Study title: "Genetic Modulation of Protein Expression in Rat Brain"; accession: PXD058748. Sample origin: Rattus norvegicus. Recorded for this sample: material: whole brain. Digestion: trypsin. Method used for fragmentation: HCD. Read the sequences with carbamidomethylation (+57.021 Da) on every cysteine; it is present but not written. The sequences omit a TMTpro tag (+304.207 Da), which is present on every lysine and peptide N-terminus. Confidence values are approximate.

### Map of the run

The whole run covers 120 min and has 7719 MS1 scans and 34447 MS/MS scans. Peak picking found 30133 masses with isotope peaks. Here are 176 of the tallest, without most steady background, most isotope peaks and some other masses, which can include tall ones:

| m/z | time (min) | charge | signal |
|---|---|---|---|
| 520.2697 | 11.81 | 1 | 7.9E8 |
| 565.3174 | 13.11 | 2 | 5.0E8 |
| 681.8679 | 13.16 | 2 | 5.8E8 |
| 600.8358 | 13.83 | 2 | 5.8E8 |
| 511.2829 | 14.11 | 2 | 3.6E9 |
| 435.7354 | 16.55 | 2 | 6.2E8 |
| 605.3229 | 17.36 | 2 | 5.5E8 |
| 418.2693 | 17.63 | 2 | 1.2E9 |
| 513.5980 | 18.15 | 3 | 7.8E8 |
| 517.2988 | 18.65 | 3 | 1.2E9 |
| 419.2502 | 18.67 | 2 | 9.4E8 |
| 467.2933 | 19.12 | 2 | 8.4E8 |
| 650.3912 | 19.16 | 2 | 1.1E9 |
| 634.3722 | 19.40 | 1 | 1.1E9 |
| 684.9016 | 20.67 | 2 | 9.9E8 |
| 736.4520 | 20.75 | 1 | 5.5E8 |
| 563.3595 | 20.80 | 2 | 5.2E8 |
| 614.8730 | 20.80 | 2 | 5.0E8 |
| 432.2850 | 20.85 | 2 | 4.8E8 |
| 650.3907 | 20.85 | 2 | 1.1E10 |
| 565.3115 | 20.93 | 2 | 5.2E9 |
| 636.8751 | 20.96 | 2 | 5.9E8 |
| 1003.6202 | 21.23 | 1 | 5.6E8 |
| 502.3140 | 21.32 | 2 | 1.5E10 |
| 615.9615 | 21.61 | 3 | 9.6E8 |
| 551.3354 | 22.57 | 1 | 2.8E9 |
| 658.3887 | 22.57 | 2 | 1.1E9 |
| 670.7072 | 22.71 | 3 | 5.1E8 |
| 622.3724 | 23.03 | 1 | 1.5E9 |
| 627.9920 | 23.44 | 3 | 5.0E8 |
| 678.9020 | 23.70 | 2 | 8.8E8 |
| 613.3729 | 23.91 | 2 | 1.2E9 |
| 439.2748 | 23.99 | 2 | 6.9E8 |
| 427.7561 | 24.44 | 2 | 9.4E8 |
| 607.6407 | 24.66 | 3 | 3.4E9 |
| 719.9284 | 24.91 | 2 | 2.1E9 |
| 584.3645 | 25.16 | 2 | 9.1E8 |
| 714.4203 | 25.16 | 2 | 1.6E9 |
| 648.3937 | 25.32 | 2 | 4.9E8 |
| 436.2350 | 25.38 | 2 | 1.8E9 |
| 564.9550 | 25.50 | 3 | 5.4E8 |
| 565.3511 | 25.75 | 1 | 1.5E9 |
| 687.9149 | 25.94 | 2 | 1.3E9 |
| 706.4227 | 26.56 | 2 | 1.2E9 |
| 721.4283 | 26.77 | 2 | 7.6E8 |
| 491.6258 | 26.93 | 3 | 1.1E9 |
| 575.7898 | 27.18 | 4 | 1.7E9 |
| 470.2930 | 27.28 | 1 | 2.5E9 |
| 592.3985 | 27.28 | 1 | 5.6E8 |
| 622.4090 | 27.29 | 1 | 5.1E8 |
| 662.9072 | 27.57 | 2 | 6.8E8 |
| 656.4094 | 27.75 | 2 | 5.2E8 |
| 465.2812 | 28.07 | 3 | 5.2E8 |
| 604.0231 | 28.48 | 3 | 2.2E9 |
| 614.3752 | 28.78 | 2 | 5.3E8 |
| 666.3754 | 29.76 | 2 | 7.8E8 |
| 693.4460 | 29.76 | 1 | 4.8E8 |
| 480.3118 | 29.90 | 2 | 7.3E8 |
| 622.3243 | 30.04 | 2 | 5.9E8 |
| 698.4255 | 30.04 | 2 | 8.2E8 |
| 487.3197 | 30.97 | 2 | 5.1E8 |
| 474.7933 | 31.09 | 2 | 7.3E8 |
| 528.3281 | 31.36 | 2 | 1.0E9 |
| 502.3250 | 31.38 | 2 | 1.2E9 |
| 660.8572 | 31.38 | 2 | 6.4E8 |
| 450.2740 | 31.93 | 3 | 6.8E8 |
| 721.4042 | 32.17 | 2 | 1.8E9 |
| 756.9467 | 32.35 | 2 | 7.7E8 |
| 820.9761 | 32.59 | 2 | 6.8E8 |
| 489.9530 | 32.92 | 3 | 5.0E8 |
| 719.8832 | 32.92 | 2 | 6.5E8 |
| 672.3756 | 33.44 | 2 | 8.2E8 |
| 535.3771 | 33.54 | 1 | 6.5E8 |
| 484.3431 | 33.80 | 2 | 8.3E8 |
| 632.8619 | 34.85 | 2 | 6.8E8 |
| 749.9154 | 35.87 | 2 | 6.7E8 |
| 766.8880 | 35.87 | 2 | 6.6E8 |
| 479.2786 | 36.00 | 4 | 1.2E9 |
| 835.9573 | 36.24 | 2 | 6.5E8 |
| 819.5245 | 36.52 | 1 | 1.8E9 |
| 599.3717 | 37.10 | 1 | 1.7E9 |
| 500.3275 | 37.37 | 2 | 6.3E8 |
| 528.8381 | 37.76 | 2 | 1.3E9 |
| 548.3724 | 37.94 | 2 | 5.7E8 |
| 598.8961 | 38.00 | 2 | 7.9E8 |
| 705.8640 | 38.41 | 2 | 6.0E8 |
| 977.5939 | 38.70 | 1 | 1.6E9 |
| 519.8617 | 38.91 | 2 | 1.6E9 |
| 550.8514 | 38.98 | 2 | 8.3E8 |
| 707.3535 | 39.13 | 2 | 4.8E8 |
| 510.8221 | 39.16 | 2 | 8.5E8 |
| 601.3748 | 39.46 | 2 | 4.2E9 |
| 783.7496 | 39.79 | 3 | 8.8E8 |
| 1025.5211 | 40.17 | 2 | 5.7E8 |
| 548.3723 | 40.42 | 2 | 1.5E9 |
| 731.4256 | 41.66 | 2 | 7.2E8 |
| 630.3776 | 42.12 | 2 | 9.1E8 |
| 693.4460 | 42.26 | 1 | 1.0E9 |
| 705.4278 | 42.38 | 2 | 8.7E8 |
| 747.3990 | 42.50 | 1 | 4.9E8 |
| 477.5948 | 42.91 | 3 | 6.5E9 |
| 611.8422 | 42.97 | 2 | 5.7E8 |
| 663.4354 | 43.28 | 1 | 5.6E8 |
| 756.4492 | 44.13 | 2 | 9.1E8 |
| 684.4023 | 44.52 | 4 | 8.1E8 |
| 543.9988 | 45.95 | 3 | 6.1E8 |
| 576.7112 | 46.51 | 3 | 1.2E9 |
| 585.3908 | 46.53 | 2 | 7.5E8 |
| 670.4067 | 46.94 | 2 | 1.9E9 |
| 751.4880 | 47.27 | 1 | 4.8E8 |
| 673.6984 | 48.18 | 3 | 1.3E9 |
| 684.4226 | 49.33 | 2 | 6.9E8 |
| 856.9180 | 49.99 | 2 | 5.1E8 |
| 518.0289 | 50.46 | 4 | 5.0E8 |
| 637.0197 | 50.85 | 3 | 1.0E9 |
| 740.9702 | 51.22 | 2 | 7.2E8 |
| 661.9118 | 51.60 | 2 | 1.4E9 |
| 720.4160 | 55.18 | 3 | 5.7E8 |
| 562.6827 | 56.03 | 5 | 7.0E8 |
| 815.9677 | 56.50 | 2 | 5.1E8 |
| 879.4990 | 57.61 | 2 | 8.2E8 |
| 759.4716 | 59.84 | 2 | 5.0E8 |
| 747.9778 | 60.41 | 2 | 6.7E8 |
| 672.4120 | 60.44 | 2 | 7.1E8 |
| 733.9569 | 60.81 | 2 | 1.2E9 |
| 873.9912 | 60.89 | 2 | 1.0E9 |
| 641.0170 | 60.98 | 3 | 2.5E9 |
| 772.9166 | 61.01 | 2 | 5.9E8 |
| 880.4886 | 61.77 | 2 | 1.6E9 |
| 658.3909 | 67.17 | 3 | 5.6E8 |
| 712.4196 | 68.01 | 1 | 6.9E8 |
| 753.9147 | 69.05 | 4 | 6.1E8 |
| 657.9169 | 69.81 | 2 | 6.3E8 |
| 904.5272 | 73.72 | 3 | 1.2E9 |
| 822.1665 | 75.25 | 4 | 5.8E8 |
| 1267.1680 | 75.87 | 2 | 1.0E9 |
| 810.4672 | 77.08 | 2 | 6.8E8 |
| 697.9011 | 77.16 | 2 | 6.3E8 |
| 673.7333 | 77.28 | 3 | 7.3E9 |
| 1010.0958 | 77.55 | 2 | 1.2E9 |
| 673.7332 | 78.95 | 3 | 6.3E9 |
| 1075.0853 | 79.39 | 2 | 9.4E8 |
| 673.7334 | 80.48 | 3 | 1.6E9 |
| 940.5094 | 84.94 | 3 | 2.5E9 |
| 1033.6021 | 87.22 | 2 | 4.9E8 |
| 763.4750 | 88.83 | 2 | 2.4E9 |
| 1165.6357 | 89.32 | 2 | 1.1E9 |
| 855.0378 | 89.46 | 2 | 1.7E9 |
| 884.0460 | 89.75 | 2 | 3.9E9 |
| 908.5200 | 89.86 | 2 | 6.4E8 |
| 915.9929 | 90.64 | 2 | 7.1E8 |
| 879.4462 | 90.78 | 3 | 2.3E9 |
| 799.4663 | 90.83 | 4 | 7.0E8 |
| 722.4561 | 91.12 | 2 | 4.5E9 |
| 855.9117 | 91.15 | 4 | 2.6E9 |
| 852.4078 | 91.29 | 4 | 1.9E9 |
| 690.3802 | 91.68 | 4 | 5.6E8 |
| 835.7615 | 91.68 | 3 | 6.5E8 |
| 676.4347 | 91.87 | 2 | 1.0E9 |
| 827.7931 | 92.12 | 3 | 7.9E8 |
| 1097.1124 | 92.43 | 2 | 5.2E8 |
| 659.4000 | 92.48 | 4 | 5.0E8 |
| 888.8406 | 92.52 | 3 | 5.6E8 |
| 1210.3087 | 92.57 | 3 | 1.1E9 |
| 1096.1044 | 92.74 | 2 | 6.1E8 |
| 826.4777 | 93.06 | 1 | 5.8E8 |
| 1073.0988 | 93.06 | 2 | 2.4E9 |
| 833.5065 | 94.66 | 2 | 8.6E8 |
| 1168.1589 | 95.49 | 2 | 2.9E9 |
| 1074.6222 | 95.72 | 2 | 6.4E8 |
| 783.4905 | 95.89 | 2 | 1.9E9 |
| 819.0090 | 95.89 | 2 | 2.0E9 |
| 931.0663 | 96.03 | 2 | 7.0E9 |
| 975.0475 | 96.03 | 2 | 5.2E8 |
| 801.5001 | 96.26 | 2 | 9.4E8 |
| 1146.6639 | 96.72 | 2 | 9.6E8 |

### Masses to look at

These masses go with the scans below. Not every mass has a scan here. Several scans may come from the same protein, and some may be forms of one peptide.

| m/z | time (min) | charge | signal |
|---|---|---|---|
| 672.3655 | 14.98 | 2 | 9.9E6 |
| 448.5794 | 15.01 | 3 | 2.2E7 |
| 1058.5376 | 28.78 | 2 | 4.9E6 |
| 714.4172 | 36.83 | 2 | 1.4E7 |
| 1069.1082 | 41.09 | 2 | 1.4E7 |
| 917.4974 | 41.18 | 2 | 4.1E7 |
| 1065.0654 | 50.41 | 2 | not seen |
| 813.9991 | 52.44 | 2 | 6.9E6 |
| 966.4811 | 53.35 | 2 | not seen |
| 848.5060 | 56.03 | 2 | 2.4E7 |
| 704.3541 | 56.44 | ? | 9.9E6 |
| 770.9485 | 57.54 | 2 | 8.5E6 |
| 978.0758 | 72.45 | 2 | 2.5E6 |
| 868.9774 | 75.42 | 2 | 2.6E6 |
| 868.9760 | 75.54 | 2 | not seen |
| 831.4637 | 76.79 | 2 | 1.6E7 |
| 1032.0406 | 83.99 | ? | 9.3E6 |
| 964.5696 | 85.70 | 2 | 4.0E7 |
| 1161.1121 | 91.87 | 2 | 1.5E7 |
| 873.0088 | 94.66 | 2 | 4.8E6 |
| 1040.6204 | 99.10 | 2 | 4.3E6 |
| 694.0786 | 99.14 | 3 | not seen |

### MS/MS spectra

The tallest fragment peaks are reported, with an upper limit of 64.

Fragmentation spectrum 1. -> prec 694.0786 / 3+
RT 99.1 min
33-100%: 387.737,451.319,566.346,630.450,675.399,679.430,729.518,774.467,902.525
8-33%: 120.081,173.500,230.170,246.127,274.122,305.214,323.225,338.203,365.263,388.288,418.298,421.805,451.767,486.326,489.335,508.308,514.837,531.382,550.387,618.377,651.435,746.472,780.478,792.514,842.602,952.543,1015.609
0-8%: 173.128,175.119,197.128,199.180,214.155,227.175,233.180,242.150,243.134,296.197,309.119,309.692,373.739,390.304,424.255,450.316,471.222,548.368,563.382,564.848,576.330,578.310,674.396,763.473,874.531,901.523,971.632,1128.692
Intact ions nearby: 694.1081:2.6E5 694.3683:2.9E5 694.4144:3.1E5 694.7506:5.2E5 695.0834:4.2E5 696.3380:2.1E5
Assigned peaks: 451.319 is y1+, 566.346 is y2+, 679.430 is y3+, 792.514 is y4+, 952.543 is y5+, 418.298 is b1+, 489.335 is b2+, 618.377 is b3+, 675.399 is b4+, 774.467 is b5+, 902.525 is b6+, 1015.609 is b7+, 1128.692 is b8+, 390.304 is a1+, 746.472 is a5+, 874.531 is a6+, 199.180 is LL-CO internal, 214.155 is QL-CO internal, 227.175 is LL internal, 242.150 is QL internal, 246.127 is LC-CO internal, 274.122 is LC internal, 305.214 is whole tag
Possible identities: {"LAEGVQLLCLIDK": "probable"}
Source protein: WD repeat domain 11 (Wdr11, A0A8I6ACB1)

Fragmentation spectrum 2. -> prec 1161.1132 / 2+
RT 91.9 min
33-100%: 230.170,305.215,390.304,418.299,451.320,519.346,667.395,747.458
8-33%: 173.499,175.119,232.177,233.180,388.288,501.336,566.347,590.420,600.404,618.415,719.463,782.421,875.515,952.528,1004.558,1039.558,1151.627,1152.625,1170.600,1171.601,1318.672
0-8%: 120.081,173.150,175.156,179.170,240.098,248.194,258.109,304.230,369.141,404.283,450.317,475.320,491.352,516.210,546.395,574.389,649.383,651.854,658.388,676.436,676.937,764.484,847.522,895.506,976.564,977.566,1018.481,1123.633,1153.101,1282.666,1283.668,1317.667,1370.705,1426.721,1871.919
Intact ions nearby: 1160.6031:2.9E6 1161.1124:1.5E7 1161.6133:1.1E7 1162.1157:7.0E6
Assigned peaks: 451.320 is y1+, 566.347 is y2+, 667.395 is y3+, 782.421 is y4+, 895.506 is y5+, 952.528 is y6+, 1039.558 is y7+, 1170.600 is y8+, 1317.667 is y9+, 418.299 is b1+, 519.346 is b2+, 618.415 is b3+, 747.458 is b4+, 875.515 is b5+, 1004.558 is b6+, 1151.627 is b7+, 1282.666 is b8+, 1426.721 is b10+, 649.383 is y3-H2O+, 501.336 is b2-H2O+, 600.404 is b3-H2O+, 390.304 is a1+, 491.352 is a2+, 590.420 is a3+, 719.463 is a4+, 847.522 is a5+, 976.564 is a6+, 1123.633 is a7+, 240.098 is EQ-H2O internal, 258.109 is EQ internal, 120.081 is immonium F, 305.215 is whole tag, 977.566 is a6+ M+1, 1152.625 is b7+ M+1, 1171.601 is y8+ M+1, 1283.668 is b8+ M+1, 1318.672 is y9+ M+1
Possible identities: {"LTVEQEFMSGIDTDK": "confident"}
Source protein: Vacuolar protein sorting-associated protein 33A (Vps33a, Q63615)

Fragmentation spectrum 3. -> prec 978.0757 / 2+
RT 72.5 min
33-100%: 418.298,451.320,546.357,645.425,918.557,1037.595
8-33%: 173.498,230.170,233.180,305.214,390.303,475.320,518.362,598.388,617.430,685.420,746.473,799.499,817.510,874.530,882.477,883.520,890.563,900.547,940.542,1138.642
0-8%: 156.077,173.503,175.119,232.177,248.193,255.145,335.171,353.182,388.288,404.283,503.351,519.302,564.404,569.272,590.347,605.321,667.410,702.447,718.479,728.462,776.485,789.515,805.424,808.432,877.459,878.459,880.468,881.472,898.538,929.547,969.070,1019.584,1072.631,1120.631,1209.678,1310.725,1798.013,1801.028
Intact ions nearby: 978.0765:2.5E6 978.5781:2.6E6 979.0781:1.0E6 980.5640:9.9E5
Assigned peaks: 451.320 is y1+, 598.388 is y2+, 685.420 is y3+, 883.520 is y5+, 940.542 is y6+, 1037.595 is y7+, 519.302 is y7++, 1138.642 is y8+, 1209.678 is y9+, 1310.725 is y10+, 418.298 is b1+, 475.320 is b2+, 546.357 is b3+, 645.425 is b4+, 746.473 is b5+, 817.510 is b6+, 918.557 is b7+, 1072.631 is b9+, 667.410 is y3-H2O+, 1019.584 is y7-H2O+, 1120.631 is y8-H2O+, 728.462 is b5-H2O+, 799.499 is b6-H2O+, 900.547 is b7-H2O+, 390.303 is a1+, 518.362 is a3+, 617.430 is a4+, 718.479 is a5+, 789.515 is a6+, 890.563 is a7+, 969.070 is precursor-H2O++, 353.182 is TPGP internal, 305.214 is whole tag
Possible identities: {"LGAVTATPGPTSFK": "confident"}
Source protein: Zinc finger protein 512 (Zfp512, A0A8I6A0X6)

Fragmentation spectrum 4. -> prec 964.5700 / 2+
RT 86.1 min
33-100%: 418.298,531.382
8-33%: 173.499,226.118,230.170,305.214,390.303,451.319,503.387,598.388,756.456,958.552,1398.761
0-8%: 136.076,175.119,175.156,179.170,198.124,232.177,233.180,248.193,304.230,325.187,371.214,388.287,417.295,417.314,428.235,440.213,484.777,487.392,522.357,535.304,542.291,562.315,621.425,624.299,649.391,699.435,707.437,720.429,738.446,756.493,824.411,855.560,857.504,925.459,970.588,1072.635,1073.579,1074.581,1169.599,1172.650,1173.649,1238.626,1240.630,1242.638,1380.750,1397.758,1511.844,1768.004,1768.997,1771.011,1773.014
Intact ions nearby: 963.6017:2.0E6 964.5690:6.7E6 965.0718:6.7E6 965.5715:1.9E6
Assigned peaks: 451.319 is y1+, 598.388 is y2+, 699.435 is y3+, 756.456 is y4+, 857.504 is y5+, 958.552 is y6+, 1073.579 is y7+, 1172.650 is y8+, 1397.758 is y10+, 418.298 is b1+, 531.382 is b2+, 756.493 is b4+, 855.560 is b5+, 970.588 is b6+, 738.446 is y4-H2O+, 390.303 is a1+, 503.387 is a2+, 198.124 is PQ-CO internal, 226.118 is PQ internal, 325.187 is PQV internal, 440.213 is PQVD internal, 305.214 is whole tag
Possible identities: {"LLPQVDTTGTFK": "confident"}
Source protein: Long-chain fatty acid transport protein 1 (Slc27a1, P97849)

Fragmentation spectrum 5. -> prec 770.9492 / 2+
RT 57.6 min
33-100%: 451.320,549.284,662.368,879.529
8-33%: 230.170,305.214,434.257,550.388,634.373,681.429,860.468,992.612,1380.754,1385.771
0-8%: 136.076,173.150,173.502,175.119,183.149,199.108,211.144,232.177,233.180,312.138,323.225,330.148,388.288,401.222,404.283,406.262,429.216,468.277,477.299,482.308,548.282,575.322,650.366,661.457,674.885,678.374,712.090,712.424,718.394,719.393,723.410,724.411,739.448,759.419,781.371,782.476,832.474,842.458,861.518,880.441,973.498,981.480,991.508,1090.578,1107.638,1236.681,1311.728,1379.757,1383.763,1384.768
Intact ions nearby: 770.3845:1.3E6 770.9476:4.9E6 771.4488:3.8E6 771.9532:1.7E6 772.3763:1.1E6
Assigned peaks: 451.320 is y1+, 550.388 is y2+, 681.429 is y3+, 782.476 is y4+, 879.529 is y5+, 992.612 is y6+, 1107.638 is y7+, 434.257 is b1+, 549.284 is b2+, 662.368 is b3+, 759.419 is b4+, 860.468 is b5+, 991.508 is b6+, 1090.578 is b7+, 861.518 is y5-H2O+, 842.458 is b5-H2O+, 973.498 is b6-H2O+, 406.262 is a1+, 634.373 is a3+, 832.474 is a5+, 183.149 is IP-CO internal, 199.108 is PT internal, 211.144 is IP internal, 312.138 is PTM-H2O internal, 330.148 is PTM internal, 429.216 is PTMV internal, 305.214 is whole tag
Possible identities: {"EDIPTMVK": "confident"}
Source protein: Urea transporter 1 (Slc14a1, P97689)

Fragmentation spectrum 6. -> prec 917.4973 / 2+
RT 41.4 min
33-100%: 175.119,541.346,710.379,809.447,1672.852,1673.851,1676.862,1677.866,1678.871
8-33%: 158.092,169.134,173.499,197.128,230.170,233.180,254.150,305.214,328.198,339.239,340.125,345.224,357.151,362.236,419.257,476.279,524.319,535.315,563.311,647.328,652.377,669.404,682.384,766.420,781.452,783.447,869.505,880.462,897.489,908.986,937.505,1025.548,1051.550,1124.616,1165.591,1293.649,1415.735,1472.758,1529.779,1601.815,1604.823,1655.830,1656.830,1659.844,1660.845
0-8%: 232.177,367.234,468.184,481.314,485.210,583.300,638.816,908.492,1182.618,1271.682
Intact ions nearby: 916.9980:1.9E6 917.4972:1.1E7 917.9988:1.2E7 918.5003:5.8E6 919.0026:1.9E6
Assigned peaks: 175.119 is y1+, 345.224 is y3+, 541.346 is y5+, 669.404 is y6+, 783.447 is y7+, 897.489 is y8+, 1025.548 is y9+, 1124.616 is y10+, 1271.682 is y11+, 1415.735 is y13+, 1472.758 is y14+, 362.236 is b1+, 419.257 is b2+, 476.279 is b3+, 563.311 is b4+, 710.379 is b5+, 809.447 is b6+, 937.505 is b7+, 1051.550 is b8+, 1165.591 is b9+, 1293.649 is b10+, 158.092 is y1-NH3+, 328.198 is y3-NH3+, 524.319 is y5-NH3+, 652.377 is y6-NH3+, 766.420 is y7-NH3+, 880.462 is y8-NH3+, 1529.779 is b13-NH3+, 535.315 is a4+, 682.384 is a5+, 781.452 is a6+, 908.492 is precursor-H2O++, 908.986 is precursor-NH3++, 169.134 is PV-CO internal, 197.128 is PV internal, 254.150 is PVG internal, 357.151 is QNN internal, 367.234 is PVGL internal, 485.210 is QNNQ internal, 305.214 is whole tag
Possible identities: {"GGGSFVQNNQPVGLR": "confident"}
Source protein: Kinesin-1 heavy chain (Kif5b, Q2PQA9)

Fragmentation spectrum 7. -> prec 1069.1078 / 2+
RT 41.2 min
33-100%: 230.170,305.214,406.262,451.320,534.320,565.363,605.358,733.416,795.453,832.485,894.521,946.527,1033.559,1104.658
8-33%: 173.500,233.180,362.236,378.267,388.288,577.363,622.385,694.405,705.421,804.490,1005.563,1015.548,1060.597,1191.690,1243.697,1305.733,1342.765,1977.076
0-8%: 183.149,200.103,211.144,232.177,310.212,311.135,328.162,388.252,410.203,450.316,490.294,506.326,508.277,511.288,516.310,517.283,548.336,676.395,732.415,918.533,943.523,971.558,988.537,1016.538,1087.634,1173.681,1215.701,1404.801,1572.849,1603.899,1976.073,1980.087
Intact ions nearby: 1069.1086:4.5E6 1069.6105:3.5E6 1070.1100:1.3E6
Assigned peaks: 451.320 is y1+, 565.363 is y2+, 694.405 is y3+, 795.453 is y4+, 894.521 is y5+, 1104.658 is y7+, 1191.690 is y8+, 1305.733 is y9+, 1404.801 is y10+, 1603.899 is y12+, 406.262 is b1+, 534.320 is b2+, 605.358 is b3+, 733.416 is b4+, 832.485 is b5+, 946.527 is b6+, 1033.559 is b7+, 1243.697 is b9+, 1342.765 is b10+, 1572.849 is b12+, 548.336 is y2-NH3+, 676.395 is y3-H2O+, 1087.634 is y7-NH3+, 1173.681 is y8-H2O+, 516.310 is b2-H2O+, 1015.548 is b7-H2O+, 1016.538 is b7-NH3+, 378.267 is a1+, 506.326 is a2+, 577.363 is a3+, 705.421 is a4+, 804.490 is a5+, 918.533 is a6+, 1005.563 is a7+, 1215.701 is a9+, 1060.597 is precursor-NH3++, 183.149 is PI-CO internal, 200.103 is QA internal, 211.144 is PI internal, 310.212 is PIV internal, 328.162 is QAQ internal, 305.214 is whole tag
Possible identities: {"TQAQVNSPIVTENK": "confident"}
Source protein: Rho GTPase activating protein 32 (Arhgap32, A0ABK0LN08)

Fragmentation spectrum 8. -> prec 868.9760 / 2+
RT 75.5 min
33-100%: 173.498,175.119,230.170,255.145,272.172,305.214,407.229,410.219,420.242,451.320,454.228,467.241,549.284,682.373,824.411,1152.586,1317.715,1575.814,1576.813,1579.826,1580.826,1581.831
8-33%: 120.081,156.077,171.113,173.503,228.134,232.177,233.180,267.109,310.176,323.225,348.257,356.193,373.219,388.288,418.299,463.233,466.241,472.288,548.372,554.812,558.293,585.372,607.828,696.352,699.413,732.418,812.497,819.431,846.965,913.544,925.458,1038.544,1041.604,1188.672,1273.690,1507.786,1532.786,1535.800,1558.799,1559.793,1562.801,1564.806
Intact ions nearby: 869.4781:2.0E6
Assigned peaks: 175.119 is y1+, 272.172 is y2+, 373.219 is y3+, 472.288 is y4+, 585.372 is y5+, 699.413 is y6+, 812.497 is y7+, 913.544 is y8+, 1041.604 is y9+, 1188.672 is y10+, 1317.715 is y11+, 420.242 is b1+, 549.284 is b2+, 696.352 is b3+, 824.411 is b4+, 925.458 is b5+, 1038.544 is b6+, 1152.586 is b7+, 255.145 is y2-NH3+, 356.193 is y3-NH3+, 120.081 is immonium F, 305.214 is whole tag
Possible identities: {"DEFQTLNIVTPR": "confident"}
Source protein: protein-tyrosine-phosphatase (Ptprt, A0ABK0M3K7)

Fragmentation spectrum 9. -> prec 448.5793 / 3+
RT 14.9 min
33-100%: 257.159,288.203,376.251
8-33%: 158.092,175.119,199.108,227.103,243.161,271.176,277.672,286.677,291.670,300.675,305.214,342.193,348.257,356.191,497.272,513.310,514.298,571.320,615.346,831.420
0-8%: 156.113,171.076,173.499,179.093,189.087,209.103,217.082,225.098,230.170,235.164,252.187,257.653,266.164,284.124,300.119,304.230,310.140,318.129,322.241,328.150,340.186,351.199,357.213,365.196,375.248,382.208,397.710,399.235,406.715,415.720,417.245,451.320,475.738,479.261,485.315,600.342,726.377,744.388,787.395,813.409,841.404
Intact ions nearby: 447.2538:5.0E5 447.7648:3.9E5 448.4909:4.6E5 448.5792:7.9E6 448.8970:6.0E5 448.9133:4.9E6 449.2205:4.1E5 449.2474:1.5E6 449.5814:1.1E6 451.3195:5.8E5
Assigned peaks: 175.119 is y1+, 288.203 is y2+, 417.245 is y3+, 514.298 is y4+, 257.653 is y4++, 615.346 is y5+, 744.388 is y6+, 831.420 is y7+, 376.251 is b1+, 513.310 is b2+, 257.159 is b2++, 600.342 is b3+, 300.675 is b3++, 365.196 is b4++, 415.720 is b5++, 158.092 is y1-NH3+, 271.176 is y2-NH3+, 399.235 is y3-H2O+, 497.272 is y4-NH3+, 726.377 is y6-H2O+, 813.409 is y7-H2O+, 475.738 is y8-H2O++, 291.670 is b3-H2O++, 356.191 is b4-H2O++, 406.715 is b5-H2O++, 348.257 is a1+, 485.315 is a2+, 189.087 is SE-CO internal, 199.108 is TP internal, 217.082 is SE internal, 225.098 is HS internal, 227.103 is PE internal, 300.119 is SET-H2O internal, 310.140 is ETP-H2O internal, 318.129 is SET internal, 328.150 is ETP internal, 340.186 is PEI internal, 305.214 is whole tag
Possible identities: {"AHSETPEIR": "confident"}
Source protein: Misshapen-like kinase 1 (Mink1, F1LP90)

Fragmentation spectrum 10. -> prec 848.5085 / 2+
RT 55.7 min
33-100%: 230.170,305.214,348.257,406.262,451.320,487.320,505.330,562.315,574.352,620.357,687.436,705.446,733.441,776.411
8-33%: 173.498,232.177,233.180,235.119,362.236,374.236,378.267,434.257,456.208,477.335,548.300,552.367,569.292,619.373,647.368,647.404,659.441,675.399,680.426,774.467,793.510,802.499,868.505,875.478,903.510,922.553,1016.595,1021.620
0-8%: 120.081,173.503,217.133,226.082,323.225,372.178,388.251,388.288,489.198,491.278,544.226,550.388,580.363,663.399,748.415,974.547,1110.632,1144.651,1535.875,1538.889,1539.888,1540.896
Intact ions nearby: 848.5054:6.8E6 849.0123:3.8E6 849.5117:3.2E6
Assigned peaks: 451.320 is y1+, 552.367 is y2+, 680.426 is y3+, 793.510 is y4+, 922.553 is y5+, 1021.620 is y6+, 434.257 is b1+, 562.315 is b2+, 675.399 is b3+, 774.467 is b4+, 903.510 is b5+, 1016.595 is b6+, 1144.651 is b7+, 663.399 is y3-NH3+, 388.251 is y4-H2O++, 406.262 is a1+, 647.404 is a3+, 305.214 is whole tag
Possible identities: {"EQIVELQTK": "confident"}
Source protein: RB1-inducible coiled-coil protein 1 (Rb1cc1, D3ZHK4)

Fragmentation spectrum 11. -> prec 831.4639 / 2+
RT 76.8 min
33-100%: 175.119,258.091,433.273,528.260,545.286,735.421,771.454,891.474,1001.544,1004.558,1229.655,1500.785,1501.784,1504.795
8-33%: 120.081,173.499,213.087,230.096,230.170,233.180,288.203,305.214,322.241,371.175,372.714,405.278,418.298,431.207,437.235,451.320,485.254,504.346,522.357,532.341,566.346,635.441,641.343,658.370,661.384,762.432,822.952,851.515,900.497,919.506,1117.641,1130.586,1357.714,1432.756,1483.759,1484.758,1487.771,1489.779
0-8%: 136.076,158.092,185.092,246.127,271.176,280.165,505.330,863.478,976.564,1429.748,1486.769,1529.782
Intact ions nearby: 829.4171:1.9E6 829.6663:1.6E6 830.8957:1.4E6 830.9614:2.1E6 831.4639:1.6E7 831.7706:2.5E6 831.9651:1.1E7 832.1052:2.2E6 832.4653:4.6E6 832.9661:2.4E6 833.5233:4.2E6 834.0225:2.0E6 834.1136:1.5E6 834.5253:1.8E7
Assigned peaks: 175.119 is y1+, 288.203 is y2+, 545.286 is y4+, 658.370 is y5+, 771.454 is y6+, 900.497 is y7+, 1001.544 is y8+, 1130.586 is y9+, 1229.655 is y10+, 433.273 is b1+, 532.341 is b2+, 661.384 is b3+, 762.432 is b4+, 891.474 is b5+, 1004.558 is b6+, 1117.641 is b7+, 158.092 is y1-NH3+, 271.176 is y2-NH3+, 431.207 is y3-NH3+, 528.260 is y4-NH3+, 641.343 is y5-NH3+, 405.278 is a1+, 504.346 is a2+, 863.478 is a5+, 976.564 is a6+, 822.952 is precursor-NH3++, 230.096 is PC-CO internal, 258.091 is PC internal, 371.175 is LPC internal, 305.214 is whole tag
Possible identities: {"QVETELLPCLR": "confident"}
Source protein: Aflatoxin B1 aldehyde reductase member 2 (Akr7a2, Q8CG45)

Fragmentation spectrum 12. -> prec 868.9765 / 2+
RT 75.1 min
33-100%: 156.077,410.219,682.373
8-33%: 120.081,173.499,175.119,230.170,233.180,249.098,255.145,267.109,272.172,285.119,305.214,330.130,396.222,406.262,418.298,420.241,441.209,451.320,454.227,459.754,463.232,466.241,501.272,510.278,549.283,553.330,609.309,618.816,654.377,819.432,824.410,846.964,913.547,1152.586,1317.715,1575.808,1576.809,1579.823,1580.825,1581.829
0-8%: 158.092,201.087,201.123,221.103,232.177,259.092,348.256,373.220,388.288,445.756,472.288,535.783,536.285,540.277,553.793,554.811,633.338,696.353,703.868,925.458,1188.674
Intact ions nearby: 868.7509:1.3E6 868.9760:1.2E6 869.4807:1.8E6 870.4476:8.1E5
Same precursor as scan 8 and at about the same time. Recurring here: scan 8's b7+, y1+, y2+, y3+, y4+, y8+, y10+ and y11+.
Assigned peaks: 175.119 is y1+, 272.172 is y2+, 373.220 is y3+, 472.288 is y4+, 913.547 is y8+, 1188.674 is y10+, 1317.715 is y11+, 420.241 is b1+, 549.283 is b2+, 696.353 is b3+, 824.410 is b4+, 925.458 is b5+, 1152.586 is b7+, 158.092 is y1-NH3+, 255.145 is y2-NH3+, 120.081 is immonium F, 305.214 is whole tag
Possible identities: {"DEFQTLNIVTPR": "confident"}
Source protein: protein-tyrosine-phosphatase (Ptprt, A0ABK0M3K7)

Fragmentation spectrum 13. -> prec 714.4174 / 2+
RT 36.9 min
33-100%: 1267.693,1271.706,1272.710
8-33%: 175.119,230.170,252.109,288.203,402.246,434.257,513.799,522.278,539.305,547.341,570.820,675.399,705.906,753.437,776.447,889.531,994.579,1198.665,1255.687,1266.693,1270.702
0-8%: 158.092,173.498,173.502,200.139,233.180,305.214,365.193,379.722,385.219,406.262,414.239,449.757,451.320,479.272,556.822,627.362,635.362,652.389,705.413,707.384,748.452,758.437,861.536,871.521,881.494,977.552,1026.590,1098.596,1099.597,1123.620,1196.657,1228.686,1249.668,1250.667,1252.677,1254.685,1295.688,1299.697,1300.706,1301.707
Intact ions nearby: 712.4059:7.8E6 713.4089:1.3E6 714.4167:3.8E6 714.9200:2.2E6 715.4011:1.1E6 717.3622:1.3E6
Assigned peaks: 175.119 is y1+, 288.203 is y2+, 402.246 is y3+, 539.305 is y4+, 652.389 is y5+, 753.437 is y6+, 881.494 is y7+, 994.579 is y8+, 434.257 is b1+, 547.341 is b2+, 675.399 is b3+, 776.447 is b4+, 889.531 is b5+, 1026.590 is b6+, 513.799 is b6++, 570.820 is b7++, 627.362 is b8++, 158.092 is y1-NH3+, 385.219 is y3-NH3+, 522.278 is y4-NH3+, 635.362 is y5-NH3+, 977.552 is y8-NH3+, 758.437 is b4-H2O+, 871.521 is b5-H2O+, 406.262 is a1+, 748.452 is a4+, 861.536 is a5+, 705.413 is precursor-H2O++, 705.906 is precursor-NH3++, 252.109 is HN internal, 365.193 is LHN internal, 305.214 is whole tag
Possible identities: {"ELQTLHNLR": "confident"}
Source protein: Kinesin-1 heavy chain (Kif5b, Q2PQA9) (or a close relative)

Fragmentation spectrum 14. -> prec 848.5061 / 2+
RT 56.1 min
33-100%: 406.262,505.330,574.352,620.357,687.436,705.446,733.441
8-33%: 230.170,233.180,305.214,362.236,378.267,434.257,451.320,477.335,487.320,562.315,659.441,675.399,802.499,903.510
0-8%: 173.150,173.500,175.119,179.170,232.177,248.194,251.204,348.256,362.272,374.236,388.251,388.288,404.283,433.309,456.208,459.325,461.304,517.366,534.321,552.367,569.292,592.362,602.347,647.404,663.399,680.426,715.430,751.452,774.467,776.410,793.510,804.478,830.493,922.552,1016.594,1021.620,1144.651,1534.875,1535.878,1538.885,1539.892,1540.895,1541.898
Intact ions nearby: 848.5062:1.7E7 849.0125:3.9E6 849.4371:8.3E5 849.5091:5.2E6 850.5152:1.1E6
Same precursor as scan 10 and at about the same time. Recurring here: that scan's b6+, b7+, y1+, y2+, y3+, y4+, y5+ and y6+.
Assigned peaks: 451.320 is y1+, 552.367 is y2+, 680.426 is y3+, 793.510 is y4+, 922.552 is y5+, 1021.620 is y6+, 434.257 is b1+, 562.315 is b2+, 675.399 is b3+, 774.467 is b4+, 903.510 is b5+, 1016.594 is b6+, 1144.651 is b7+, 433.309 is y1-H2O+, 663.399 is y3-NH3+, 388.251 is y4-H2O++, 406.262 is a1+, 534.321 is a2+, 647.404 is a3+, 305.214 is whole tag
Possible identities: {"EQIVELQTK": "confident"}
Source protein: RB1-inducible coiled-coil protein 1 (Rb1cc1, D3ZHK4)

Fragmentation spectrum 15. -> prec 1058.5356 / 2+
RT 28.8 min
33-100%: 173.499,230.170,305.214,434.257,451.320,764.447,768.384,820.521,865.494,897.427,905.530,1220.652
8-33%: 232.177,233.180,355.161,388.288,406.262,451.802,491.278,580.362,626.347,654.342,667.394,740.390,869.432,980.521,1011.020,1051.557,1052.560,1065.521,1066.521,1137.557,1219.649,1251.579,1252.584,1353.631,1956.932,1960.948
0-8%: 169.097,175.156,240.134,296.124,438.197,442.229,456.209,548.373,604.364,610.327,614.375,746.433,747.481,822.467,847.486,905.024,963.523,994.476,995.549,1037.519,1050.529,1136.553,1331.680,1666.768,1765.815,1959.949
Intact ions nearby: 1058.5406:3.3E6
Assigned peaks: 451.320 is y1+, 580.362 is y2+, 667.394 is y3+, 764.447 is y4+, 865.494 is y5+, 980.521 is y6+, 1051.557 is y7+, 1219.649 is y9+, 610.327 is y9++, 434.257 is b1+, 491.278 is b2+, 654.342 is b3+, 768.384 is b4+, 897.427 is b5+, 994.476 is b6+, 1065.521 is b7+, 1136.553 is b8+, 1251.579 is b9+, 746.433 is y4-H2O+, 847.486 is y5-H2O+, 406.262 is a1+, 626.347 is a3+, 740.390 is a4+, 869.432 is a5+, 1037.519 is a7+, 169.097 is PA internal, 240.134 is PAA internal, 355.161 is PAAD internal, 456.209 is PAADT internal, 305.214 is whole tag, 1052.560 is y7+ M+1, 1252.584 is b9+ M+1
Possible identities: {"EGYNEPAADTPSEK": "confident"}
Source protein: E3 ubiquitin-protein ligase (Ubr3, D4A7F0)

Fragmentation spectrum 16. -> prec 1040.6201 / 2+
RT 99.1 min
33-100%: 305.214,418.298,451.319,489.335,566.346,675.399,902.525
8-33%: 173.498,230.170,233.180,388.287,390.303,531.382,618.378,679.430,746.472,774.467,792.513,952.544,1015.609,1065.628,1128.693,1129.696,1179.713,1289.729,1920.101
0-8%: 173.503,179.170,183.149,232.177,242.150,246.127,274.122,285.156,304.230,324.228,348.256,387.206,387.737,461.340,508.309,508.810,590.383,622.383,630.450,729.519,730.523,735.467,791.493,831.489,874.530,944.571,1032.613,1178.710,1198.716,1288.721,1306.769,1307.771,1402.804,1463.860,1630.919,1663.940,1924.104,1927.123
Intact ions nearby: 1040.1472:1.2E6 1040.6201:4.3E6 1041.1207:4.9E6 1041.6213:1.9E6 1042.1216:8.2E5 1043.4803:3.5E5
Same neutral mass as scan 1, at another charge and at about the same time. Recurring here: that scan's b6+, b7+, b8+, y1+, y2+, y3+, y4+ and y5+.
Assigned peaks: 451.319 is y1+, 566.346 is y2+, 679.430 is y3+, 792.513 is y4+, 952.544 is y5+, 1065.628 is y6+, 1178.710 is y7+, 1306.769 is y8+, 418.298 is b1+, 489.335 is b2+, 618.378 is b3+, 675.399 is b4+, 774.467 is b5+, 902.525 is b6+, 1015.609 is b7+, 1128.693 is b8+, 1288.721 is b9+, 390.303 is a1+, 461.340 is a2+, 590.383 is a3+, 746.472 is a5+, 874.530 is a6+, 242.150 is QL internal, 246.127 is LC-CO internal, 274.122 is LC internal, 285.156 is GVQ internal, 387.206 is LLC internal, 305.214 is whole tag
Possible identities: {"LAEGVQLLCLIDK": "confident"}
Source protein: WD repeat domain 11 (Wdr11, A0A8I6ACB1)

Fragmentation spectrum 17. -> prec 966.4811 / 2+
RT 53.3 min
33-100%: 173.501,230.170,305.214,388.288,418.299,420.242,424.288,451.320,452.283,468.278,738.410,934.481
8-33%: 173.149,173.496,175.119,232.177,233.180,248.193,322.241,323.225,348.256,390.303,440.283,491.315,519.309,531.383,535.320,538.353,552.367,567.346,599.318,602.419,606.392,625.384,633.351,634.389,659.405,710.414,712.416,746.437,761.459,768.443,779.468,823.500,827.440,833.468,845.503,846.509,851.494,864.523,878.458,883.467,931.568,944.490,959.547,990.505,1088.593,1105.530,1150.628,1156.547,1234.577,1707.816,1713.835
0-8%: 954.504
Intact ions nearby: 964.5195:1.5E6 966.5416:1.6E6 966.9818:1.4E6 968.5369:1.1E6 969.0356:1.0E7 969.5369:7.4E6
Assigned peaks: 451.320 is y1+, 538.353 is y2+, 625.384 is y3+, 712.416 is y4+, 990.505 is y6+, 1234.577 is y8+, 452.283 is b1+, 599.318 is b2+, 535.320 is b2-CH4SO+, 634.389 is b3-CH4SO+, 878.458 is b5-CH4SO+, 1156.547 is b7-CH4SO+, 424.288 is a1+, 934.481 is precursor-CH4SO++, 305.214 is whole tag
Possible identities: {"FM(ox)VEDYDSSSK": "confident"}
Source protein: 1-phosphatidylinositol 4,5-bisphosphate phosphodiesterase delta-1 (Plcd1, P10688)

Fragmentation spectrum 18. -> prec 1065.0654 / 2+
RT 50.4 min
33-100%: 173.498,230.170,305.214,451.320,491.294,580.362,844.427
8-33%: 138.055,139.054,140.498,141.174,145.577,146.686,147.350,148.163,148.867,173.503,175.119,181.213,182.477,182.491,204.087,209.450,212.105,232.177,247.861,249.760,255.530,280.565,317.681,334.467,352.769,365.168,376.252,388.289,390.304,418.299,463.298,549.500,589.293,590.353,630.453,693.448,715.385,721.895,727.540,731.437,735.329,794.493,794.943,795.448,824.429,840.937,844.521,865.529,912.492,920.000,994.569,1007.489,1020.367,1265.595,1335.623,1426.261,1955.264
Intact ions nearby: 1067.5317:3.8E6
Assigned peaks: 451.320 is y1+, 580.362 is y2+, 693.448 is y3+, 794.493 is y4+, 865.529 is y5+, 994.569 is y6+, 491.294 is b1+, 715.385 is b3+, 844.427 is b4+, 1007.489 is b5+, 1335.623 is b8+, 463.298 is a1+, 305.214 is whole tag
Possible identities: {"WSHEYQEATIEK": "confident"}
Source protein: NAD(+) hydrolase SARM1 (Sarm1, D3ZUM2)

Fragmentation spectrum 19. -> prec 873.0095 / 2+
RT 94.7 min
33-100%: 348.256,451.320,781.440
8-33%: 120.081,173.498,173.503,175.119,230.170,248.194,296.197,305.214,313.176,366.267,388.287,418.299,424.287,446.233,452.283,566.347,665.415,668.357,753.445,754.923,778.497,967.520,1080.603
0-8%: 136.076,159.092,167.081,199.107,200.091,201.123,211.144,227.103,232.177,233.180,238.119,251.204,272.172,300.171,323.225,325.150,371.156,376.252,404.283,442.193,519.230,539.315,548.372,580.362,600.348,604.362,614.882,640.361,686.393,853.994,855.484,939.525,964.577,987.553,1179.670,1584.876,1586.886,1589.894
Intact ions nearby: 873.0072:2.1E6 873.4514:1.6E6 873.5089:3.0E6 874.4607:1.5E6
Assigned peaks: 451.320 is y1+, 566.347 is y2+, 665.415 is y3+, 778.497 is y4+, 964.577 is y5+, 452.283 is b1+, 539.315 is b2+, 668.357 is b3+, 781.440 is b4+, 967.520 is b5+, 1080.603 is b6+, 1179.670 is b7+, 424.287 is a1+, 640.361 is a3+, 753.445 is a4+, 939.525 is a5+, 120.081 is immonium F, 159.092 is immonium W, 305.214 is whole tag
Possible identities: {"FSELWLVDK": "confident"}
Source protein: RNA helicase (Rig1, A0A8I6GKW7)

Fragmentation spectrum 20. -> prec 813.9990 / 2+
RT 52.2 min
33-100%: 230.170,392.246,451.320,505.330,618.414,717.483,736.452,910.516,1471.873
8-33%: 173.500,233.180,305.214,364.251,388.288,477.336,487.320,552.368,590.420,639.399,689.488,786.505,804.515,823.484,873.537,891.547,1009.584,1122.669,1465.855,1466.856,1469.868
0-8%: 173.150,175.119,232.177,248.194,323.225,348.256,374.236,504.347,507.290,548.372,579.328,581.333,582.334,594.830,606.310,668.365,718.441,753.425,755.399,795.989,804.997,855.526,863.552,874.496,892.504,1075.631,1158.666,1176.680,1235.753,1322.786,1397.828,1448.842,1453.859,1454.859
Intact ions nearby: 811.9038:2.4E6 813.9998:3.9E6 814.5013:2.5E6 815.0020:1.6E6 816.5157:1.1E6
Assigned peaks: 451.320 is y1+, 552.368 is y2+, 639.399 is y3+, 736.452 is y4+, 823.484 is y5+, 910.516 is y6+, 1009.584 is y7+, 1122.669 is y8+, 1235.753 is y9+, 392.246 is b1+, 505.330 is b2+, 618.414 is b3+, 717.483 is b4+, 804.515 is b5+, 891.547 is b6+, 1075.631 is b8+, 1176.680 is b9+, 718.441 is y4-H2O+, 892.504 is y6-H2O+, 487.320 is b2-H2O+, 786.505 is b5-H2O+, 873.537 is b6-H2O+, 1158.666 is b9-H2O+, 364.251 is a1+, 477.336 is a2+, 590.420 is a3+, 689.488 is a4+, 863.552 is a6+, 804.997 is precursor-H2O++, 305.214 is whole tag
Possible identities: {"SLLVSSPSTK": "confident"}
Source protein: Rho GTPase activating protein 32 (Arhgap32, A0ABK0LN08)

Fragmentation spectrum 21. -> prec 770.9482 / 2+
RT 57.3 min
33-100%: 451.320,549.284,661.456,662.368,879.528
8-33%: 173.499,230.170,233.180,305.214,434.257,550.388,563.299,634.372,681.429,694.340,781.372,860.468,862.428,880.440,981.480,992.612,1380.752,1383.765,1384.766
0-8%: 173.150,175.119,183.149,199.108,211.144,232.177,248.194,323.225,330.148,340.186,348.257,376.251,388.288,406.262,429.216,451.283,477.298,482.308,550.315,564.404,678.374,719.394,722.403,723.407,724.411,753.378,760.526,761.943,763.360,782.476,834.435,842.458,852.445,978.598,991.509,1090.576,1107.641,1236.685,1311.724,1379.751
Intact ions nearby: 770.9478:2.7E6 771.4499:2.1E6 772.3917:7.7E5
The same precursor as scan 5 and at about the same time. The peaks in common include scan 5's b7+, y1+, y2+, y3+, y4+, y5+, y6+ and y7+.
Assigned peaks: 451.320 is y1+, 550.388 is y2+, 681.429 is y3+, 782.476 is y4+, 879.528 is y5+, 992.612 is y6+, 1107.641 is y7+, 434.257 is b1+, 549.284 is b2+, 662.368 is b3+, 860.468 is b5+, 991.509 is b6+, 1090.576 is b7+, 842.458 is b5-H2O+, 406.262 is a1+, 634.372 is a3+, 761.943 is precursor-H2O++, 183.149 is IP-CO internal, 199.108 is PT internal, 211.144 is IP internal, 330.148 is PTM internal, 429.216 is PTMV internal, 305.214 is whole tag
Possible identities: {"EDIPTMVK": "confident"}
Source protein: Urea transporter 1 (Slc14a1, P97689)

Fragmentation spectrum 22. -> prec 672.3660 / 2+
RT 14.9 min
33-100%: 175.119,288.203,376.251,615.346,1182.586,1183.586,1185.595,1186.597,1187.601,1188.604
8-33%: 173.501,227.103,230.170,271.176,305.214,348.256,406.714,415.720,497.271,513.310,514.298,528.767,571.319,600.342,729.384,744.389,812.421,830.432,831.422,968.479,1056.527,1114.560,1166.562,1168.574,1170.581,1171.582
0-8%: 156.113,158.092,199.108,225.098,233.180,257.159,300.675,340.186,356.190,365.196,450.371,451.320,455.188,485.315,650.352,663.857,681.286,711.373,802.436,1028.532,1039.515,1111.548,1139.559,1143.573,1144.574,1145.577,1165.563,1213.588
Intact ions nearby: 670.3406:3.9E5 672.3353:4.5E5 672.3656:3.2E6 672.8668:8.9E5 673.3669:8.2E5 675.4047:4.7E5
The same neutral mass as scan 9, at another charge and at about the same time. Shared peaks include scan 9's b4++, b5++, y1+, y2+, y4+, y5+, y6+ and y7+.
Assigned peaks: 175.119 is y1+, 288.203 is y2+, 514.298 is y4+, 615.346 is y5+, 744.389 is y6+, 831.422 is y7+, 968.479 is y8+, 376.251 is b1+, 513.310 is b2+, 600.342 is b3+, 729.384 is b4+, 365.196 is b4++, 830.432 is b5+, 415.720 is b5++, 1056.527 is b7+, 528.767 is b7++, 158.092 is y1-NH3+, 271.176 is y2-NH3+, 497.271 is y4-NH3+, 711.373 is b4-H2O+, 356.190 is b4-H2O++, 812.421 is b5-H2O+, 406.714 is b5-H2O++, 348.256 is a1+, 485.315 is a2+, 802.436 is a5+, 1028.532 is a7+, 663.857 is precursor-NH3++, 199.108 is TP internal, 225.098 is HS internal, 227.103 is PE internal, 340.186 is PEI internal, 455.188 is HSET internal, 305.214 is whole tag
Possible identities: {"AHSETPEIR": "confident"}
Source protein: Misshapen-like kinase 1 (Mink1, F1LP90)

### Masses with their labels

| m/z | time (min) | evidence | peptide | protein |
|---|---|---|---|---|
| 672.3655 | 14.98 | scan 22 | AHSETPEIR | Mink1 |
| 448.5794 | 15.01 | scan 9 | AHSETPEIR | Mink1 |
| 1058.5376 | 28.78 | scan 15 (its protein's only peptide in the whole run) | EGYNEPAADTPSEK | Ubr3 (rests on one peptide) |
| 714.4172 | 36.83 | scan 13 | ELQTLHNLR | Kif5b (or a close relative) |
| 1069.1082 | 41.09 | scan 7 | TQAQVNSPIVTENK | Arhgap32 |
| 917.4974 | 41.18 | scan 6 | GGGSFVQNNQPVGLR | Kif5b |
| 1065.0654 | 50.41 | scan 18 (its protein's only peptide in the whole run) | WSHEYQEATIEK | Sarm1 (rests on one peptide) |
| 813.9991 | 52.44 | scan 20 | SLLVSSPSTK | Arhgap32 |
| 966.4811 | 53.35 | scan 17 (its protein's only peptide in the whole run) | FM(ox)VEDYDSSSK | Plcd1 (rests on one peptide) |
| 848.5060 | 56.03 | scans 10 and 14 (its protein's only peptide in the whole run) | EQIVELQTK | Rb1cc1 (rests on one peptide) |
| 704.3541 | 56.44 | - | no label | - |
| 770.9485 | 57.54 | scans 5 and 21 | EDIPTMVK | Slc14a1 |
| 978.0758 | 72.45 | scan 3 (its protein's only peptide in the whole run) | LGAVTATPGPTSFK | Zfp512 (rests on one peptide) |
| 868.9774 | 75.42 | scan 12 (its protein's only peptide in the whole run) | DEFQTLNIVTPR | Ptprt (rests on one peptide) |
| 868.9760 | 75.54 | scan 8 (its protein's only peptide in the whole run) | DEFQTLNIVTPR | Ptprt (rests on one peptide) |
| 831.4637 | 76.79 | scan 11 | QVETELLPCLR | Akr7a2 |
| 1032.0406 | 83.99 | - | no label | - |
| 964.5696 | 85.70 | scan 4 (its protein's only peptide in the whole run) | LLPQVDTTGTFK | Slc27a1 (rests on one peptide) |
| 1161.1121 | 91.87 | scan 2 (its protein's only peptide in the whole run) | LTVEQEFMSGIDTDK | Vps33a (rests on one peptide) |
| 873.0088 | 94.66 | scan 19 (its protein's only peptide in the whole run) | FSELWLVDK | Rig1 (rests on one peptide) |
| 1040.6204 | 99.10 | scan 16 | LAEGVQLLCLIDK | Wdr11 |
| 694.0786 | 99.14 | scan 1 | LAEGVQLLCLIDK | Wdr11 |

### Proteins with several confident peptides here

- Scans 6 and 13: 2 peptides of Kinesin-1 heavy chain (Kif5b, Q2PQA9). These scans cover residues 792-800 and 942-956 of its 963 residues. 1 of the peptides could also come from a close relative.
- Scans 7 and 20: 2 peptides of Rho GTPase activating protein 32 (Arhgap32, A0ABK0LN08). These scans cover residues 612-621 and 632-645 of its 2112 residues.